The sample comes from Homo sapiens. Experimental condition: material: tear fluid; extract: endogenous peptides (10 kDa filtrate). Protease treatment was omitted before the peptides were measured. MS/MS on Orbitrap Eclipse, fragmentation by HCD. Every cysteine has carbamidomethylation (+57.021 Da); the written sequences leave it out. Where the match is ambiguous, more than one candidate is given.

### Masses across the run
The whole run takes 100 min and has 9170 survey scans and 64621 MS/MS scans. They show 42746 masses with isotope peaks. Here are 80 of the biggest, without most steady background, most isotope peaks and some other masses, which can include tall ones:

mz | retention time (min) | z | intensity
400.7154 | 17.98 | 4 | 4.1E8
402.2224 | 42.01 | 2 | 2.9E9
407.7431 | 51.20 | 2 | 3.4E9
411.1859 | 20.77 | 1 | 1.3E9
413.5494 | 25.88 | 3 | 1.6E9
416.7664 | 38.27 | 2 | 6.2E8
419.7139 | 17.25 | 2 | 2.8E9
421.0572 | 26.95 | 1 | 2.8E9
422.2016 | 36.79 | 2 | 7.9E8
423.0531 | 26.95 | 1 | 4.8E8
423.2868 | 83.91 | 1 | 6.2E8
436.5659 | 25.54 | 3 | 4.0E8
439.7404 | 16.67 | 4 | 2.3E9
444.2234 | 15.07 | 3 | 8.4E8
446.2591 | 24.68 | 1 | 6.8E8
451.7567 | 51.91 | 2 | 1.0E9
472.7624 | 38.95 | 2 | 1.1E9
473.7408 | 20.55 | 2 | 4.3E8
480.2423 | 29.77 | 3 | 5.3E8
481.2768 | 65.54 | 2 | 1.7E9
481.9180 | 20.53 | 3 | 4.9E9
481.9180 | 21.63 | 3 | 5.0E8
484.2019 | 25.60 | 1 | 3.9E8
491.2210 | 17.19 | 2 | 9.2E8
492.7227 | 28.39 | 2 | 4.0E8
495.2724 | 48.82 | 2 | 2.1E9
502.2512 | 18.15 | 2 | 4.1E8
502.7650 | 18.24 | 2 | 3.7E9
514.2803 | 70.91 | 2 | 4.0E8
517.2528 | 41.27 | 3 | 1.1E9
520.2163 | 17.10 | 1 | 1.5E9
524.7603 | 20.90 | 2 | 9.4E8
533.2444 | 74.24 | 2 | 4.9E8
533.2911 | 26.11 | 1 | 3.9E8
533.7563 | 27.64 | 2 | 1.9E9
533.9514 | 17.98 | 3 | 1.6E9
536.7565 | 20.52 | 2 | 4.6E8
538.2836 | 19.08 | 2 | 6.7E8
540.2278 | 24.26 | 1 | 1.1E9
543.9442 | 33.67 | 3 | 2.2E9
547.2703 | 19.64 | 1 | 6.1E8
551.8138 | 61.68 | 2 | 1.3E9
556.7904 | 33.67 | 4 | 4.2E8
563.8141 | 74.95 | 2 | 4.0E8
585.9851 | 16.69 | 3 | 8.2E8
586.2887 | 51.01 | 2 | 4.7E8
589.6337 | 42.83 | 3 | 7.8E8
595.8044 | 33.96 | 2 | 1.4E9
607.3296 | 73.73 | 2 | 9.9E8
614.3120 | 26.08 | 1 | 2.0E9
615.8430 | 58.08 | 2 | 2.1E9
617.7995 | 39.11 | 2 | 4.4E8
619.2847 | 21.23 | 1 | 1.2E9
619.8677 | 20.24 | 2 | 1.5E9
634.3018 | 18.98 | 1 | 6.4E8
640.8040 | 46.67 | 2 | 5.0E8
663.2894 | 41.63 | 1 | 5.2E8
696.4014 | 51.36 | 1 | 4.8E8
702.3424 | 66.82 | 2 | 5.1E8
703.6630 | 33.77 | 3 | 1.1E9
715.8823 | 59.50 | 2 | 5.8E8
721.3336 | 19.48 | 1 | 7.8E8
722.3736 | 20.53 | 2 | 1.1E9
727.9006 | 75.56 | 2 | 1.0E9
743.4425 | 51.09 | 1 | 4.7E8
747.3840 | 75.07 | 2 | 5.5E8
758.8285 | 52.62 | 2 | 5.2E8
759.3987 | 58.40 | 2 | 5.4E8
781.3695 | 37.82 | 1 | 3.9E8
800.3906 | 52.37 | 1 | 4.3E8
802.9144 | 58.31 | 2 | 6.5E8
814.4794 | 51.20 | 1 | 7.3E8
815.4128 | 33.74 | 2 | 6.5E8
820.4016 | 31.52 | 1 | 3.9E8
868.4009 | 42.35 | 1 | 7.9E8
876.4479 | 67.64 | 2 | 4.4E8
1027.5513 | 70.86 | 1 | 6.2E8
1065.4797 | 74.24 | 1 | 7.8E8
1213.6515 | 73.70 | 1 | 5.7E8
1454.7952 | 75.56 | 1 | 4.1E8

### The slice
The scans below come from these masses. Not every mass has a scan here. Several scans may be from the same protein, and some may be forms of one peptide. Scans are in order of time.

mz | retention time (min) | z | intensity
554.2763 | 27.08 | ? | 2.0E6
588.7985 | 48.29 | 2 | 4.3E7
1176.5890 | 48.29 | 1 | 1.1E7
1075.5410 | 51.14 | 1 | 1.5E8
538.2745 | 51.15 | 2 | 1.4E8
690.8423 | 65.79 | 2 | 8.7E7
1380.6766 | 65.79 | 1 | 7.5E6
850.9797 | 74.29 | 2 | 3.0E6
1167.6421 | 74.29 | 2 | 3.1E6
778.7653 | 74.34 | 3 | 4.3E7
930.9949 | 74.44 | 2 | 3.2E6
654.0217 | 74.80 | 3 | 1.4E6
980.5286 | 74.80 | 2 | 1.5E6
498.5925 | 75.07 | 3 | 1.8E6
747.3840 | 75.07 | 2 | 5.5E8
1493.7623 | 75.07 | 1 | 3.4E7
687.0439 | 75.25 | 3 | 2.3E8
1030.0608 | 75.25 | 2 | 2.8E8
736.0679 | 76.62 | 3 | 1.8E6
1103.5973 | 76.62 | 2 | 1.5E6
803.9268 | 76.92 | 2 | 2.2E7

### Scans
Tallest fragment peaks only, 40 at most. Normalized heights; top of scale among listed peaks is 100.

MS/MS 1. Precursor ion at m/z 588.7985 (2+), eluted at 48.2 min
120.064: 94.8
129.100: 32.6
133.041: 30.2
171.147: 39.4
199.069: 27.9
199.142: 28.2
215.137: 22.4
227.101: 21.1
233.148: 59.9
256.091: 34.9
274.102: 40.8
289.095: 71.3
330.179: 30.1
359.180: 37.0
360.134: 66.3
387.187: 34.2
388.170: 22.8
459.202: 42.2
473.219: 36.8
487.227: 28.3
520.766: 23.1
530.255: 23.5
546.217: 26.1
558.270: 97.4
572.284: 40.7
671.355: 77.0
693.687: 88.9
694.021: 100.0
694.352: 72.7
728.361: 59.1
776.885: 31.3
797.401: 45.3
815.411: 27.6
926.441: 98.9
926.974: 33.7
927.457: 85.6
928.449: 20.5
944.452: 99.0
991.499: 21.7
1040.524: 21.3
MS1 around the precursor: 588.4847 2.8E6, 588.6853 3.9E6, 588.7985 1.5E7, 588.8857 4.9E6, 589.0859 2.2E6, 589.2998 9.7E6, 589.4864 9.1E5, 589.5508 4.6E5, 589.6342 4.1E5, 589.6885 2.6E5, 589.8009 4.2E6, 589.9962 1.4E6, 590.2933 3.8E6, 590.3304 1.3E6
Assignment: VVCQALGSEIT
Match confidence: confident, 99%
Protein: Secretoglobin family 1D member 1 (SCGB1D1, O95968)
Matched peaks:
120.064	y_1
171.147	a_2
199.142	b_2
215.137	y_2-18
233.148	y_2
256.091	int GSE-18
274.102	int GSE
289.095	int CQ
359.180	b_3
360.134	int CQA
387.187	int LGSE
459.202	int VCQA
473.219	int CQAL
487.227	b_4
558.270	b_5
671.355	b_6
797.401	b_8-18
815.411	b_8
926.441	b_9-18
944.452	b_9
1040.524	b_10-17

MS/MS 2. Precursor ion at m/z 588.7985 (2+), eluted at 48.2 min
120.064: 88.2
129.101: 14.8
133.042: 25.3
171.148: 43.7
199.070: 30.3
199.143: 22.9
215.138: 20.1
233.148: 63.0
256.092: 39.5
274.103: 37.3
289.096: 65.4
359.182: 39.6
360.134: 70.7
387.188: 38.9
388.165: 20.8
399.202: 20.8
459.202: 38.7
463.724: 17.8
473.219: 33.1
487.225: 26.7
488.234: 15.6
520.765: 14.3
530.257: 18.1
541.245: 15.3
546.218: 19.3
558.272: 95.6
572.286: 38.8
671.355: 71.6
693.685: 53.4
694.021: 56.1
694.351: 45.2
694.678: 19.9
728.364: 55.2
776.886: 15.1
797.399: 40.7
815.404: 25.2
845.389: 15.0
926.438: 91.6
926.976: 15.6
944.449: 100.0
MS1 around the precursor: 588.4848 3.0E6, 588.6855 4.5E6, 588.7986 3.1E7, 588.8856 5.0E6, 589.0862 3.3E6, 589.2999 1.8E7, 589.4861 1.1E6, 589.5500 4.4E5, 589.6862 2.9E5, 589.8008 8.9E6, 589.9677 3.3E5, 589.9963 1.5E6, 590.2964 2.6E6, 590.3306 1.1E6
Same precursor as scan 1 and at about the same time. The peaks in common include scan 1's b_2, b_4, b_5, b_6, b_8, b_9, y_1 and y_2.
Assignment: VVCQALGSEIT
Match confidence: confident, 99%
Protein: Secretoglobin family 1D member 1 (SCGB1D1, O95968)
Matched peaks:
120.064	y_1
133.042	imm C(cam)
171.148	a_2
199.143	b_2
215.138	y_2-18
233.148	y_2
256.092	int GSE-18
274.103	int GSE
289.096	int CQ
360.134	int CQA
387.188	int LGSE
388.165	int VCQ
459.202	int VCQA
487.225	b_4
488.234	y_5-18
541.245	b_5-17
558.272	b_5
671.355	b_6
728.364	b_7
797.399	b_8-18
815.404	b_8
926.438	b_9-18
944.449	b_9

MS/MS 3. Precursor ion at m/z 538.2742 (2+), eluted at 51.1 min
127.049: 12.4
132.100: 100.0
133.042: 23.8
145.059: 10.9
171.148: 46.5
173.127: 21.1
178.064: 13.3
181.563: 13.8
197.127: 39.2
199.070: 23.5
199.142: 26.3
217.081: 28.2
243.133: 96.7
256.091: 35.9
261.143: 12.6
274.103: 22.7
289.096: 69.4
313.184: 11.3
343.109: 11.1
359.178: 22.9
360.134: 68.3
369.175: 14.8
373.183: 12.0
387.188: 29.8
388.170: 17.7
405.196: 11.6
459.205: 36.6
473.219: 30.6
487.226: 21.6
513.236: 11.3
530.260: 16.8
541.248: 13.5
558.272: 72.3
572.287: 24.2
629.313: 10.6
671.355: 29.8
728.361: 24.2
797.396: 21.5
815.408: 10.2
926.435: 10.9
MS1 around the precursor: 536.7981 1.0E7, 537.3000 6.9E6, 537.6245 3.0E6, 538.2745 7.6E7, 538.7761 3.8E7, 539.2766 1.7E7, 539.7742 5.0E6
Against scan 1, this peptide measures about 101.05 Da lighter. Recurring here: scan 1's b_2, b_3, b_4, b_5, b_6 and b_8. Moved by the same mass: that scan's y_2 to 132.100 (y_1 here).
Assignment: VVCQALGSEI
Match confidence: confident, 99%
Protein: Secretoglobin family 1D member 1 (SCGB1D1, O95968)
Matched peaks:
127.049	int GS-18
132.100	y_1
133.042	imm C(cam)
145.059	int GS
171.148	a_2
199.070	int SE-18
199.142	b_2
217.081	int SE
243.133	y_2-18
256.091	int GSE-18
261.143	y_2
274.103	int GSE
289.096	int CQ
313.184	int QAL
359.178	b_3
360.134	int CQA
387.188	y_4-18
405.196	y_4
473.219	int CQAL
487.226	b_4
541.248	b_5-17
558.272	b_5
671.355	b_6
797.396	b_8-18
815.408	b_8
926.435	b_9-18

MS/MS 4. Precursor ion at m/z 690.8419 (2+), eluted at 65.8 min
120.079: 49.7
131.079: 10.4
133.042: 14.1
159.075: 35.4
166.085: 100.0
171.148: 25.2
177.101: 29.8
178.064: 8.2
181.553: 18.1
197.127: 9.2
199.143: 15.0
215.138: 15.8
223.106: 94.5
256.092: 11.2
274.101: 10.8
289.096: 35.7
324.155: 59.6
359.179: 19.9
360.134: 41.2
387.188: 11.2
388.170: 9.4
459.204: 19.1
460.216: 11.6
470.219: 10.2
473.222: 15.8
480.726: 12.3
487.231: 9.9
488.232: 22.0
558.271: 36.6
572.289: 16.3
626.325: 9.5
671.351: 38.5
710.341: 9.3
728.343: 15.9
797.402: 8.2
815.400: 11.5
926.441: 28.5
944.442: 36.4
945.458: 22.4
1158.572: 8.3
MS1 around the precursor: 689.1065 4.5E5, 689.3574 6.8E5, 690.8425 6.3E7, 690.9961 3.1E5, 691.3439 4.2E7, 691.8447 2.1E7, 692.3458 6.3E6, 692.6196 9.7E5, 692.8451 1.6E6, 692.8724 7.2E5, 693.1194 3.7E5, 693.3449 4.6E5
Against scan 1, the neutral mass is about 204.09 Da heavier. Shared peaks include scan 1's b_2, b_3, b_4, b_5, b_6, b_8 and b_9. Moved by the same mass: that scan's y_1 to 324.155 (y_3 here).
Assignment: VVCQALGSEITGF
Match confidence: confident, 99%
Protein: Secretoglobin family 1D member 1 (SCGB1D1, O95968)
Matched peaks:
120.079	imm F
131.079	int TG-28
133.042	imm C(cam)
159.075	int TG
166.085	y_1
171.148	a_2
197.127	int IT-18
199.143	b_2
215.138	int IT
223.106	y_2
256.092	int GSE-18
274.101	int GSE
289.096	int CQ
324.155	y_3
359.179	b_3
360.134	int CQA
387.188	int LGSE
487.231	b_4
558.271	b_5
671.351	b_6
710.341	y_7
797.402	b_8-18
815.400	b_8
926.441	b_9-18
944.442	b_9
1158.572	b_11

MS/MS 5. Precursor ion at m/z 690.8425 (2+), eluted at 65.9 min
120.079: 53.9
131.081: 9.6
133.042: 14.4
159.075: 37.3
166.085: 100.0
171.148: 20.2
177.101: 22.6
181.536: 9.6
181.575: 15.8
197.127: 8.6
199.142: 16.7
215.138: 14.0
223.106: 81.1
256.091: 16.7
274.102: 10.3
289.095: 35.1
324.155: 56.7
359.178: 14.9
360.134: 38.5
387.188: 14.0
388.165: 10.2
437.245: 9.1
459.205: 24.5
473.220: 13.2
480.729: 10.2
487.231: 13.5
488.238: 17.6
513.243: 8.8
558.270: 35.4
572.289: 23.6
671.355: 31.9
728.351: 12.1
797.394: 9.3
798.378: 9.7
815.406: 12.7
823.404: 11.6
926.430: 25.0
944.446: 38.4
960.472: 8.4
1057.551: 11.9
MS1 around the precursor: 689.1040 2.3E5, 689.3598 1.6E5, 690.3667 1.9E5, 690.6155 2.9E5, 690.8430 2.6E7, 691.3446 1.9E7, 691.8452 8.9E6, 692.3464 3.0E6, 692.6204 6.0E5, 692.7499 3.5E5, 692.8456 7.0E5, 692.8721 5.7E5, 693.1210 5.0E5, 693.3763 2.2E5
The same precursor as scan 4 and at about the same time. Recurring here: scan 4's b_4, b_5, b_6, b_8, b_9, y_1, y_2 and y_3.
Assignment: VVCQALGSEITGF
Match confidence: confident, 99%
Protein: Secretoglobin family 1D member 1 (SCGB1D1, O95968)
Matched peaks:
120.079	imm F
131.081	int TG-28
133.042	imm C(cam)
159.075	int TG
166.085	y_1
171.148	a_2
197.127	int IT-18
199.142	b_2
215.138	int IT
223.106	y_2
256.091	int GSE-18
274.102	int GSE
289.095	int CQ
324.155	y_3
359.178	b_3
360.134	int CQA
387.188	int LGSE
388.165	int VCQ
437.245	y_4
473.220	int CQAL
487.231	b_4
558.270	b_5
671.355	b_6
797.394	b_8-18
798.378	b_8-17
815.406	b_8
823.404	y_8
926.430	b_9-18
944.446	b_9
1057.551	b_10

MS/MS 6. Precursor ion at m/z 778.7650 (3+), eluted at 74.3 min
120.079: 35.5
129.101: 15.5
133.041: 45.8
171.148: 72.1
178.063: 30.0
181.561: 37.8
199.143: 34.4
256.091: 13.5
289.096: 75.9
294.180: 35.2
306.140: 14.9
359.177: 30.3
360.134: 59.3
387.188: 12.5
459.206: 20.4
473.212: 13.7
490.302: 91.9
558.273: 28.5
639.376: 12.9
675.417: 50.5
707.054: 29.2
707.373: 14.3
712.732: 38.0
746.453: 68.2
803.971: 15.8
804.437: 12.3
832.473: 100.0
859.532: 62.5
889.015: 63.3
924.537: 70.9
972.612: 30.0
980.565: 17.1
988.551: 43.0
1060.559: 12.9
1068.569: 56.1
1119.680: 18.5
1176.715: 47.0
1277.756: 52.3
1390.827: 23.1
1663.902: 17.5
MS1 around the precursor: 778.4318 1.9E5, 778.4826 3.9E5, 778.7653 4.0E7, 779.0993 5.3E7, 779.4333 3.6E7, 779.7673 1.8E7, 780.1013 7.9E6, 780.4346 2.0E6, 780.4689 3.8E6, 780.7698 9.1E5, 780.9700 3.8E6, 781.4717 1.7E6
Compared with scan 5, this peptide measures about 953.60 Da heavier. Shared peaks include that scan's b_2, b_3 and b_5. Moved by the same mass: scan 5's y_1 to 1119.680 (y_10 here), y_2 to 1176.715 (y_11 here), y_3 to 1277.756 (y_12 here), y_4 to 1390.827 (y_13 here).
Assignment: VVCQALGSEITGFLLAGKPVFK
Match confidence: confident, 99%
Protein: Secretoglobin family 1D member 1 (SCGB1D1, O95968)
Matched peaks:
120.079	imm F
129.101	y_1-18
133.041	imm C(cam)
171.148	a_2
199.143	b_2
289.096	int CQ
294.180	y_2
359.177	b_3
360.134	int CQA
387.188	int LGSE
473.212	int CQAL
490.302	y_4
558.273	b_5
639.376	y_12^2
675.417	y_6
746.453	y_7
803.971	y_15^2
832.473	y_16^2
859.532	y_8
889.015	y_17^2
924.537	y_18^2
972.612	y_9
988.551	y_19^2
1068.569	y_20^2
1119.680	y_10
1176.715	y_11
1277.756	y_12
1390.827	y_13

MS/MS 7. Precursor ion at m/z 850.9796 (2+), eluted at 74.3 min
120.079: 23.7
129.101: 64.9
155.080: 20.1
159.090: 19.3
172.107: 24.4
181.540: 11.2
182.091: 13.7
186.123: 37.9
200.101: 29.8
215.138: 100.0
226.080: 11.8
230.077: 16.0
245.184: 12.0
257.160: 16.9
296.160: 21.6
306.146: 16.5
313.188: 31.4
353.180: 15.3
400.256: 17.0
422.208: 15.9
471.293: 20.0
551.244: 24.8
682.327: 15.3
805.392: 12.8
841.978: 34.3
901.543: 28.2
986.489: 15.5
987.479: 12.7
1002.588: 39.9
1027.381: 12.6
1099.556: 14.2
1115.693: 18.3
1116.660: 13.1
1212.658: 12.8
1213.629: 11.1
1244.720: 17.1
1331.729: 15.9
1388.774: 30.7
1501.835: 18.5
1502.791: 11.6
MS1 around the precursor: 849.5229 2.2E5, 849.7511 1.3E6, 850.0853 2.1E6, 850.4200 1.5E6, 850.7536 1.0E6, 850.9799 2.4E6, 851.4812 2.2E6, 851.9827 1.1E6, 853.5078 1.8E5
Assignment: QALGSEITGFLLAGKPV
Match confidence: confident, 99%
Protein: Secretoglobin family 1D member 1 (SCGB1D1, O95968)
Matched peaks:
120.079	imm F
172.107	a_2
182.091	b_2-18
186.123	int GK
200.101	b_2
215.138	y_2
257.160	int AGK
296.160	b_3-17
306.146	int TGF
313.188	b_3
353.180	b_4-17
400.256	y_4
471.293	y_5
841.978	precursor-18^2
901.543	y_9
986.489	b_10-18
987.479	b_10-17
1002.588	y_10
1115.693	y_11
1212.658	b_12-18
1213.629	b_12-17
1244.720	y_12
1388.774	y_14
1501.835	y_15

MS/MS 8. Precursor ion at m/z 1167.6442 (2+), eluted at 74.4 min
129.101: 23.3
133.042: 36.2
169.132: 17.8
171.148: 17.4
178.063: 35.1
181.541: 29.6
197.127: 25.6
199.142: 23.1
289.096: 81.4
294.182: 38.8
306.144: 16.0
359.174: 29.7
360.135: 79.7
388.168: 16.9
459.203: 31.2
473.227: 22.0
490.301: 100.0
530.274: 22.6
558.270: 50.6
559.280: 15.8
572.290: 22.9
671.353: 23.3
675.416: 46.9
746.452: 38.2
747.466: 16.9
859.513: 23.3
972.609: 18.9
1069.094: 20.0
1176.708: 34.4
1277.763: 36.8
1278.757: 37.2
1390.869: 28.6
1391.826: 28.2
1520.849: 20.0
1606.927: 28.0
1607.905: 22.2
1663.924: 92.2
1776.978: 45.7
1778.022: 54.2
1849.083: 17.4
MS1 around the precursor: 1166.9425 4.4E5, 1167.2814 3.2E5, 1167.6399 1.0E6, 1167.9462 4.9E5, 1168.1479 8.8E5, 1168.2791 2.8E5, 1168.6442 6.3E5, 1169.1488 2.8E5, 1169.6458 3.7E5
Same neutral mass as scan 6, at another charge and at about the same time. The peaks in common include scan 6's b_5, y_2, y_4, y_6, y_7, y_9, y_11 and y_12.
Assignment: VVCQALGSEITGFLLAGKPVFK
Match confidence: confident, 99%
Protein: Secretoglobin family 1D member 1 (SCGB1D1, O95968)
Matched peaks:
129.101	y_1-18
133.042	imm C(cam)
169.132	int PV-28
171.148	a_2
197.127	int PV
199.142	b_2
289.096	int CQ
294.182	y_2
306.144	int TGF
359.174	b_3
360.135	int CQA
459.203	int VCQA
490.301	y_4
530.274	a_5
558.270	b_5
671.353	b_6
675.416	y_6
746.452	y_7
972.609	y_9
1176.708	y_11
1277.763	y_12
1278.757	y_12+i
1390.869	y_13
1606.927	y_15
1663.924	y_16

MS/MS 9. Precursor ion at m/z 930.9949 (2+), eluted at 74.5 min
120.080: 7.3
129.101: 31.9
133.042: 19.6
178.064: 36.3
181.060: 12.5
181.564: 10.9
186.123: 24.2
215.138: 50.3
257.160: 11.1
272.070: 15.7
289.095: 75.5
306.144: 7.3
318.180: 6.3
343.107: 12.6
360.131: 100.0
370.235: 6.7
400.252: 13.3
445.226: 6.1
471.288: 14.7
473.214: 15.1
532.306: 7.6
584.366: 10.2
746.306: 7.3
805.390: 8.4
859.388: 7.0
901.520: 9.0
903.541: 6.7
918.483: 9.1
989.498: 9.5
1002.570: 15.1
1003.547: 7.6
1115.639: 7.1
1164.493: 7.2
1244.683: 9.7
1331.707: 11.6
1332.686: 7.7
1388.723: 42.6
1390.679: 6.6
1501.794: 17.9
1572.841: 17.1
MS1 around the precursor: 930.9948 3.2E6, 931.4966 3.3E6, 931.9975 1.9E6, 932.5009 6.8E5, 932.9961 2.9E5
Compared with scan 7, this peptide measures about 160.03 Da heavier. Recurring here: that scan's y_2, y_4 and y_5. Shifted by that mass: that scan's b_2 to 360.131 (b_3 here), b_3 to 473.214 (b_4 here).
Assignment: CQALGSEITGFLLAGKPV
Match confidence: confident, 99%
Protein: Secretoglobin family 1D member 1 (SCGB1D1, O95968)
Matched peaks:
120.080	imm F
133.042	a_1
186.123	int GK
215.138	y_2
257.160	int AGK
272.070	b_2-17
289.095	b_2
306.144	int TGF
318.180	int GFL
343.107	b_3-17
360.131	b_3
400.252	y_4
471.288	y_5
473.214	b_4
584.366	y_6
746.306	b_7
859.388	b_8
1390.679	b_13

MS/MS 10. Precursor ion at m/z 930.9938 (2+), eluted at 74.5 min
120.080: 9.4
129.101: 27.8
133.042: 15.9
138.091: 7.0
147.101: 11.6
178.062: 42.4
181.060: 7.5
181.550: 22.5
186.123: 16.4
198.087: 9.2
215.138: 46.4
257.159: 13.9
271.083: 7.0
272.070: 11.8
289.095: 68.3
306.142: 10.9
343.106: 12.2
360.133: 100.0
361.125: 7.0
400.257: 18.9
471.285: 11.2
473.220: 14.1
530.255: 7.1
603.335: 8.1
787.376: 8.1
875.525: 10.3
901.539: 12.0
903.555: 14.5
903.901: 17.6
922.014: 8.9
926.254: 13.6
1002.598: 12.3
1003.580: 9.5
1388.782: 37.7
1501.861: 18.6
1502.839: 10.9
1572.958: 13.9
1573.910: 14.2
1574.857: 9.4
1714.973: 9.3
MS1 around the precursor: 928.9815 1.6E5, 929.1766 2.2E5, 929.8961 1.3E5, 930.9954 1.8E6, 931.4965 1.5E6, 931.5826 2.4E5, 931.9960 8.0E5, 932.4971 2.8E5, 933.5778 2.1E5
Same precursor as scan 9 and at about the same time. The peaks in common include scan 9's b_2, b_3, b_4, y_2, y_4 and y_5.
Assignment: CQALGSEITGFLLAGKPV
Match confidence: fairly confident, 90%
Protein: Secretoglobin family 1D member 1 (SCGB1D1, O95968)
Matched peaks:
120.080	imm F
133.042	a_1
186.123	int GK
215.138	y_2
257.159	int AGK
271.083	b_2-18
272.070	b_2-17
289.095	b_2
306.142	int TGF
343.106	b_3-17
360.133	b_3
400.257	y_4
471.285	y_5
473.220	b_4
901.539	y_9
1002.598	y_10
1388.782	y_14
1501.861	y_15

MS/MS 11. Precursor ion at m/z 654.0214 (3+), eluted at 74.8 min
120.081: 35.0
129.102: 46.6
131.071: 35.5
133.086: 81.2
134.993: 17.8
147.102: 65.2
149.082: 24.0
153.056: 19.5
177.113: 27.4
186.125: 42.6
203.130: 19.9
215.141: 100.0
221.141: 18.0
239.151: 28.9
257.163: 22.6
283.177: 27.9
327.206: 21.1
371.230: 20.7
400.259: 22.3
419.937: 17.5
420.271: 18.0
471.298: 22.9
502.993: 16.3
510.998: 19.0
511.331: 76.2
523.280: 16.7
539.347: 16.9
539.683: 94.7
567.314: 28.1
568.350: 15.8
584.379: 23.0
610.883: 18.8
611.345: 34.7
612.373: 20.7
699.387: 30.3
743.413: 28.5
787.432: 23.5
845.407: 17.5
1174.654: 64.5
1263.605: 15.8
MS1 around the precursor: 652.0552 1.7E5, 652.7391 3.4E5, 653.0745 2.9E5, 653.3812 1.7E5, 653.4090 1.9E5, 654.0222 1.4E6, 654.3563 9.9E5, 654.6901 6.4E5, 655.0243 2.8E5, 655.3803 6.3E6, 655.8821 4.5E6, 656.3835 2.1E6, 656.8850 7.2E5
Relative to scan 9, the neutral mass is about 99.07 Da heavier. Recurring here: scan 9's y_2, y_4, y_5 and y_6.
Assignment: VCQALGSEITGFLLAGKPV
Match confidence: fairly confident, 90%
Protein: Secretoglobin family 1D member 1 (SCGB1D1, O95968)
Matched peaks:
120.081	imm F
215.141	y_2
400.259	y_4
471.298	y_5
584.379	y_6
1263.605	b_12

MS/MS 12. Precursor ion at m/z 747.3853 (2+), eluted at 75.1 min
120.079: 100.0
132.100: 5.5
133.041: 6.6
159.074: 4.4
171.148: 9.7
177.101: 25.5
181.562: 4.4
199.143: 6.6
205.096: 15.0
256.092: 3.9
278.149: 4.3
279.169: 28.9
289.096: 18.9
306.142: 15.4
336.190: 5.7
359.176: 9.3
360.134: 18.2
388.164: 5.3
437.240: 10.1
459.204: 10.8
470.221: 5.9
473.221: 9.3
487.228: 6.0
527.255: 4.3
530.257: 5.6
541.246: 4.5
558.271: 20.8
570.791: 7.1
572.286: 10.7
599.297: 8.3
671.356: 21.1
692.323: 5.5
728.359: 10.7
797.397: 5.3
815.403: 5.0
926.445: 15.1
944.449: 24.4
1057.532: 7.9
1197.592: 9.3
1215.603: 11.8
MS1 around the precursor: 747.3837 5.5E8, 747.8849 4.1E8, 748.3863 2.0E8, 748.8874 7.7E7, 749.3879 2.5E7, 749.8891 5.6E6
Relative to scan 5, this peptide measures about 113.09 Da heavier. The peaks in common include scan 5's b_2, b_3, b_4, b_5, b_6, b_8, b_9 and b_10. Shifted by that mass: that scan's y_1 to 279.169 (y_2 here), y_2 to 336.190 (y_3 here), y_3 to 437.240 (y_4 here).
Assignment: VVCQALGSEITGFL
Match confidence: confident, 99%
Protein: Secretoglobin family 1D member 1 (SCGB1D1, O95968)
Matched peaks:
120.079	imm F
132.100	y_1
133.041	imm C(cam)
159.074	int TG
171.148	a_2
177.101	int GF-28
199.143	b_2
205.096	int GF
279.169	y_2
289.096	int CQ
306.142	int TGF
336.190	y_3
359.176	b_3
360.134	int CQA
388.164	int VCQ
437.240	y_4
459.204	int VCQA
487.228	b_4
541.246	b_5-17
558.271	b_5
671.356	b_6
797.397	b_8-18
815.403	b_8
926.445	b_9-18
944.449	b_9
1057.532	b_10
1197.592	b_12-18
1215.603	b_12

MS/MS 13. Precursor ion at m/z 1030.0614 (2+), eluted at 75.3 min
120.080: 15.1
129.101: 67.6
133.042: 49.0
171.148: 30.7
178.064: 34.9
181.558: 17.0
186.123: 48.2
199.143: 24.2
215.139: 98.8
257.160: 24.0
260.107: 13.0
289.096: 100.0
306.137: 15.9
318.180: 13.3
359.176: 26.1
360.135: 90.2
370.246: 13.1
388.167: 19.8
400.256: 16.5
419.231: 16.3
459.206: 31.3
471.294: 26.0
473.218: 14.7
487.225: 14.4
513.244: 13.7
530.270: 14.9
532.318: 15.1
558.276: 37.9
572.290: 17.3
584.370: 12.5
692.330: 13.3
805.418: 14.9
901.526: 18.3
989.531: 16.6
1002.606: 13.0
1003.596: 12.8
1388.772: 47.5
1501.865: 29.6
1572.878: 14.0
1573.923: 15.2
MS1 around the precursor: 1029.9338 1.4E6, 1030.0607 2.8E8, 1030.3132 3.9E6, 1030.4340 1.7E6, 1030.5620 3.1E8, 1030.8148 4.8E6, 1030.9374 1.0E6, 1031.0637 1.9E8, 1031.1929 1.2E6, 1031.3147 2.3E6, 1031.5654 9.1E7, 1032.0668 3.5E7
Relative to scan 11, this peptide measures about 99.07 Da heavier. Recurring here: scan 11's y_2, y_4, y_5 and y_6.
Assignment: VVCQALGSEITGFLLAGKPV
Match confidence: confident, 99%
Protein: Secretoglobin family 1D member 1 (SCGB1D1, O95968)
Matched peaks:
120.080	imm F
133.042	imm C(cam)
171.148	a_2
199.143	b_2
215.139	y_2
257.160	int AGK
318.180	int GFL
359.176	b_3
360.135	int CQA
370.246	int LAGK
388.167	int VCQ
400.256	y_4
419.231	int ITGF
459.206	int VCQA
471.294	y_5
473.218	int CQAL
487.225	b_4
558.276	b_5
584.370	y_6
1002.606	y_10
1388.772	y_14
1501.865	y_15
1572.878	y_16

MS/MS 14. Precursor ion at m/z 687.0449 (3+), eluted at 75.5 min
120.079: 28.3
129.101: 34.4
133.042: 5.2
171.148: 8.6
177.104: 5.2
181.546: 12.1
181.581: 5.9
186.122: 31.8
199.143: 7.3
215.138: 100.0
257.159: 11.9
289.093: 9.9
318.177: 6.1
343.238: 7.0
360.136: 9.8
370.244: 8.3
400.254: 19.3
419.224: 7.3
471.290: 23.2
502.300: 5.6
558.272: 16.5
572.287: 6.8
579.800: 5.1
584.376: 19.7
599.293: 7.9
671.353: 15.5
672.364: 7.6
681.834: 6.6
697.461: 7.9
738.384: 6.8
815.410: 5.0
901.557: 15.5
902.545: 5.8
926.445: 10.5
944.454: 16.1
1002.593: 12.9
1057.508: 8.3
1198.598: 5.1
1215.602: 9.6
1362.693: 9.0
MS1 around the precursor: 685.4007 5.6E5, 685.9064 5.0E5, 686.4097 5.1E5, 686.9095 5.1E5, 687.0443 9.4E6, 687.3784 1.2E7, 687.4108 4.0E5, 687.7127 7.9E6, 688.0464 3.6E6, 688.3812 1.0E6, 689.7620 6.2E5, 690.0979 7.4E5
The same neutral mass as scan 13, in a different charge state and at about the same time. Shared peaks include that scan's b_2, b_5, y_2, y_4, y_5, y_6 and y_10.
Assignment: VVCQALGSEITGFLLAGKPV
Match confidence: confident, 99%
Protein: Secretoglobin family 1D member 1 (SCGB1D1, O95968)
Matched peaks:
120.079	imm F
133.042	imm C(cam)
171.148	a_2
186.122	int GK
199.143	b_2
215.138	y_2
257.159	int AGK
343.238	y_3
360.136	int CQA
370.244	int LAGK
400.254	y_4
471.290	y_5
558.272	b_5
584.376	y_6
671.353	b_6
697.461	y_7
815.410	b_8
901.557	y_9
926.445	b_9-18
944.454	b_9
1002.593	y_10
1198.598	b_12-17
1215.602	b_12
1362.693	b_13

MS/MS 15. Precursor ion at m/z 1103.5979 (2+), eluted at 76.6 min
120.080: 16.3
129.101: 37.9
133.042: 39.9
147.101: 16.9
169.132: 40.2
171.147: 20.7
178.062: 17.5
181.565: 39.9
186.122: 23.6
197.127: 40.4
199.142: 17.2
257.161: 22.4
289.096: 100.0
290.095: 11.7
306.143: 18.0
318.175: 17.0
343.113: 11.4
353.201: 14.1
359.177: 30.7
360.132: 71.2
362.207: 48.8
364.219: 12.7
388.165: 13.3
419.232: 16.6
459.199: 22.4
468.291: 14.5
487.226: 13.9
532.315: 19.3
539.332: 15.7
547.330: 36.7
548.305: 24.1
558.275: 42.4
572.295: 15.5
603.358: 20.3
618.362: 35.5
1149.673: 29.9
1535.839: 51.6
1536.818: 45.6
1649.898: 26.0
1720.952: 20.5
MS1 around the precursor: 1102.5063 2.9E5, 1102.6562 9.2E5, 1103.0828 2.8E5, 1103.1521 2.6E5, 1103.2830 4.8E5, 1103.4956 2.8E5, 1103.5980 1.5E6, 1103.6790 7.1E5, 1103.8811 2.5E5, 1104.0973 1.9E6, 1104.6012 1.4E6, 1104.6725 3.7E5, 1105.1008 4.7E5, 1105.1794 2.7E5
Against scan 6, this peptide measures about 128.09 Da lighter. Shared peaks include scan 6's b_2, b_3 and b_5. Moved by the same mass: that scan's y_4 to 362.207 (y_3 here), y_6 to 547.330 (y_5 here), y_7 to 618.362 (y_6 here), y_12 to 1149.673 (y_11 here).
Assignment: VVCQALGSEITGFLLAGKPVF
Match confidence: fairly confident, 90%
Protein: Secretoglobin family 1D member 1 (SCGB1D1, O95968)
Matched peaks:
120.080	imm F
133.042	imm C(cam)
171.147	a_2
199.142	b_2
257.161	int AGK
306.143	int TGF
359.177	b_3
360.132	int CQA
362.207	y_3
388.165	int VCQ
419.232	int ITGF
459.199	int VCQA
487.226	b_4
547.330	y_5
558.275	b_5
618.362	y_6
1149.673	y_11
1535.839	y_15

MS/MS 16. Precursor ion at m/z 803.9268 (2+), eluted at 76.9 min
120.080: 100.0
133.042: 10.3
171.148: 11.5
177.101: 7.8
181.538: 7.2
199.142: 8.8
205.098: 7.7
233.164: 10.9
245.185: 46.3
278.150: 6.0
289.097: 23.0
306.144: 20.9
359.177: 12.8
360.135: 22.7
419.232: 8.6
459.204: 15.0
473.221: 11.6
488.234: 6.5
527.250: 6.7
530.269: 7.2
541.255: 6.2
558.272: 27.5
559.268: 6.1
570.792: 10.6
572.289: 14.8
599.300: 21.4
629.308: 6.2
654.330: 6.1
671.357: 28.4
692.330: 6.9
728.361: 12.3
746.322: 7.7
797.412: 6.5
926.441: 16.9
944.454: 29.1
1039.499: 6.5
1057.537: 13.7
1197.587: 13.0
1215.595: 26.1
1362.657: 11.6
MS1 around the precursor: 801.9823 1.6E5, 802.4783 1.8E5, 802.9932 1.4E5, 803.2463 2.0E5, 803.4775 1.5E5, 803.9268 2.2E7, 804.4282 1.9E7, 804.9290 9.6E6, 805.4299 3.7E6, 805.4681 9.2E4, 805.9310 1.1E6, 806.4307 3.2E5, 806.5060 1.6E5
Against scan 12, the neutral mass is about 113.08 Da heavier. Shared peaks include that scan's b_2, b_3, b_5, b_6, b_9, b_10 and b_12. Moved by the same mass: scan 12's y_1 to 245.185 (y_2 here).
Assignment: VVCQALGSEITGFLL
Match confidence: confident, 99%
Protein: Secretoglobin family 1D member 1 (SCGB1D1, O95968)
Matched peaks:
120.080	imm F
133.042	imm C(cam)
171.148	a_2
177.101	int GF-28
199.142	b_2
205.098	int GF
245.185	y_2
289.097	int CQ
306.144	int TGF
359.177	b_3
360.135	int CQA
419.232	int ITGF
459.204	int VCQA
473.221	int CQAL
558.272	b_5
654.330	b_6-17
671.357	b_6
797.412	b_8-18
926.441	b_9-18
944.454	b_9
1057.537	b_10
1197.587	b_12-18
1215.595	b_12
1362.657	b_13

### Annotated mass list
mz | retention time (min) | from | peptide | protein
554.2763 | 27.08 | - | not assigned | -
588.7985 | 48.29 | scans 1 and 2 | VVCQALGSEIT | SCGB1D1
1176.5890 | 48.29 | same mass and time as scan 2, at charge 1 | VVCQALGSEIT | SCGB1D1
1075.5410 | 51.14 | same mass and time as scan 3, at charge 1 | VVCQALGSEI | SCGB1D1
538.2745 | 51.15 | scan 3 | VVCQALGSEI | SCGB1D1
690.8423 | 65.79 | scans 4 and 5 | VVCQALGSEITGF | SCGB1D1
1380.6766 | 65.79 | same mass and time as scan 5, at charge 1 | VVCQALGSEITGF | SCGB1D1
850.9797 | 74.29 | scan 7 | QALGSEITGFLLAGKPV | SCGB1D1
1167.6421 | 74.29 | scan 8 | VVCQALGSEITGFLLAGKPVFK | SCGB1D1
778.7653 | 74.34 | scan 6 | VVCQALGSEITGFLLAGKPVFK | SCGB1D1
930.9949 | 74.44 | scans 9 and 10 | CQALGSEITGFLLAGKPV | SCGB1D1
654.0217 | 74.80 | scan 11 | VCQALGSEITGFLLAGKPV | SCGB1D1
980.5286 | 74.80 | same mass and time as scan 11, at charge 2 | VCQALGSEITGFLLAGKPV | SCGB1D1
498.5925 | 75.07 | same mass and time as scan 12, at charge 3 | VVCQALGSEITGFL | SCGB1D1
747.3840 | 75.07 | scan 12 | VVCQALGSEITGFL | SCGB1D1
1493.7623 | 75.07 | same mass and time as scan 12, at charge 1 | VVCQALGSEITGFL | SCGB1D1
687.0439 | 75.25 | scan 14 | VVCQALGSEITGFLLAGKPV | SCGB1D1
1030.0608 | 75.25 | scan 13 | VVCQALGSEITGFLLAGKPV | SCGB1D1
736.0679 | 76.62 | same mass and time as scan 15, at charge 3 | VVCQALGSEITGFLLAGKPVF | SCGB1D1
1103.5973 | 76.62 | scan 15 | VVCQALGSEITGFLLAGKPVF | SCGB1D1
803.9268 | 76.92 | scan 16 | VVCQALGSEITGFLL | SCGB1D1

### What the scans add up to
- Scans 1, 2, 3, 4, 5, 6, 7, 8, 9, 10, 11, 12, 13, 14, 15 and 16: 11 peptides of Secretoglobin family 1D member 1 (SCGB1D1, O95968). These scans cover residues 22-43 of its 90 residues.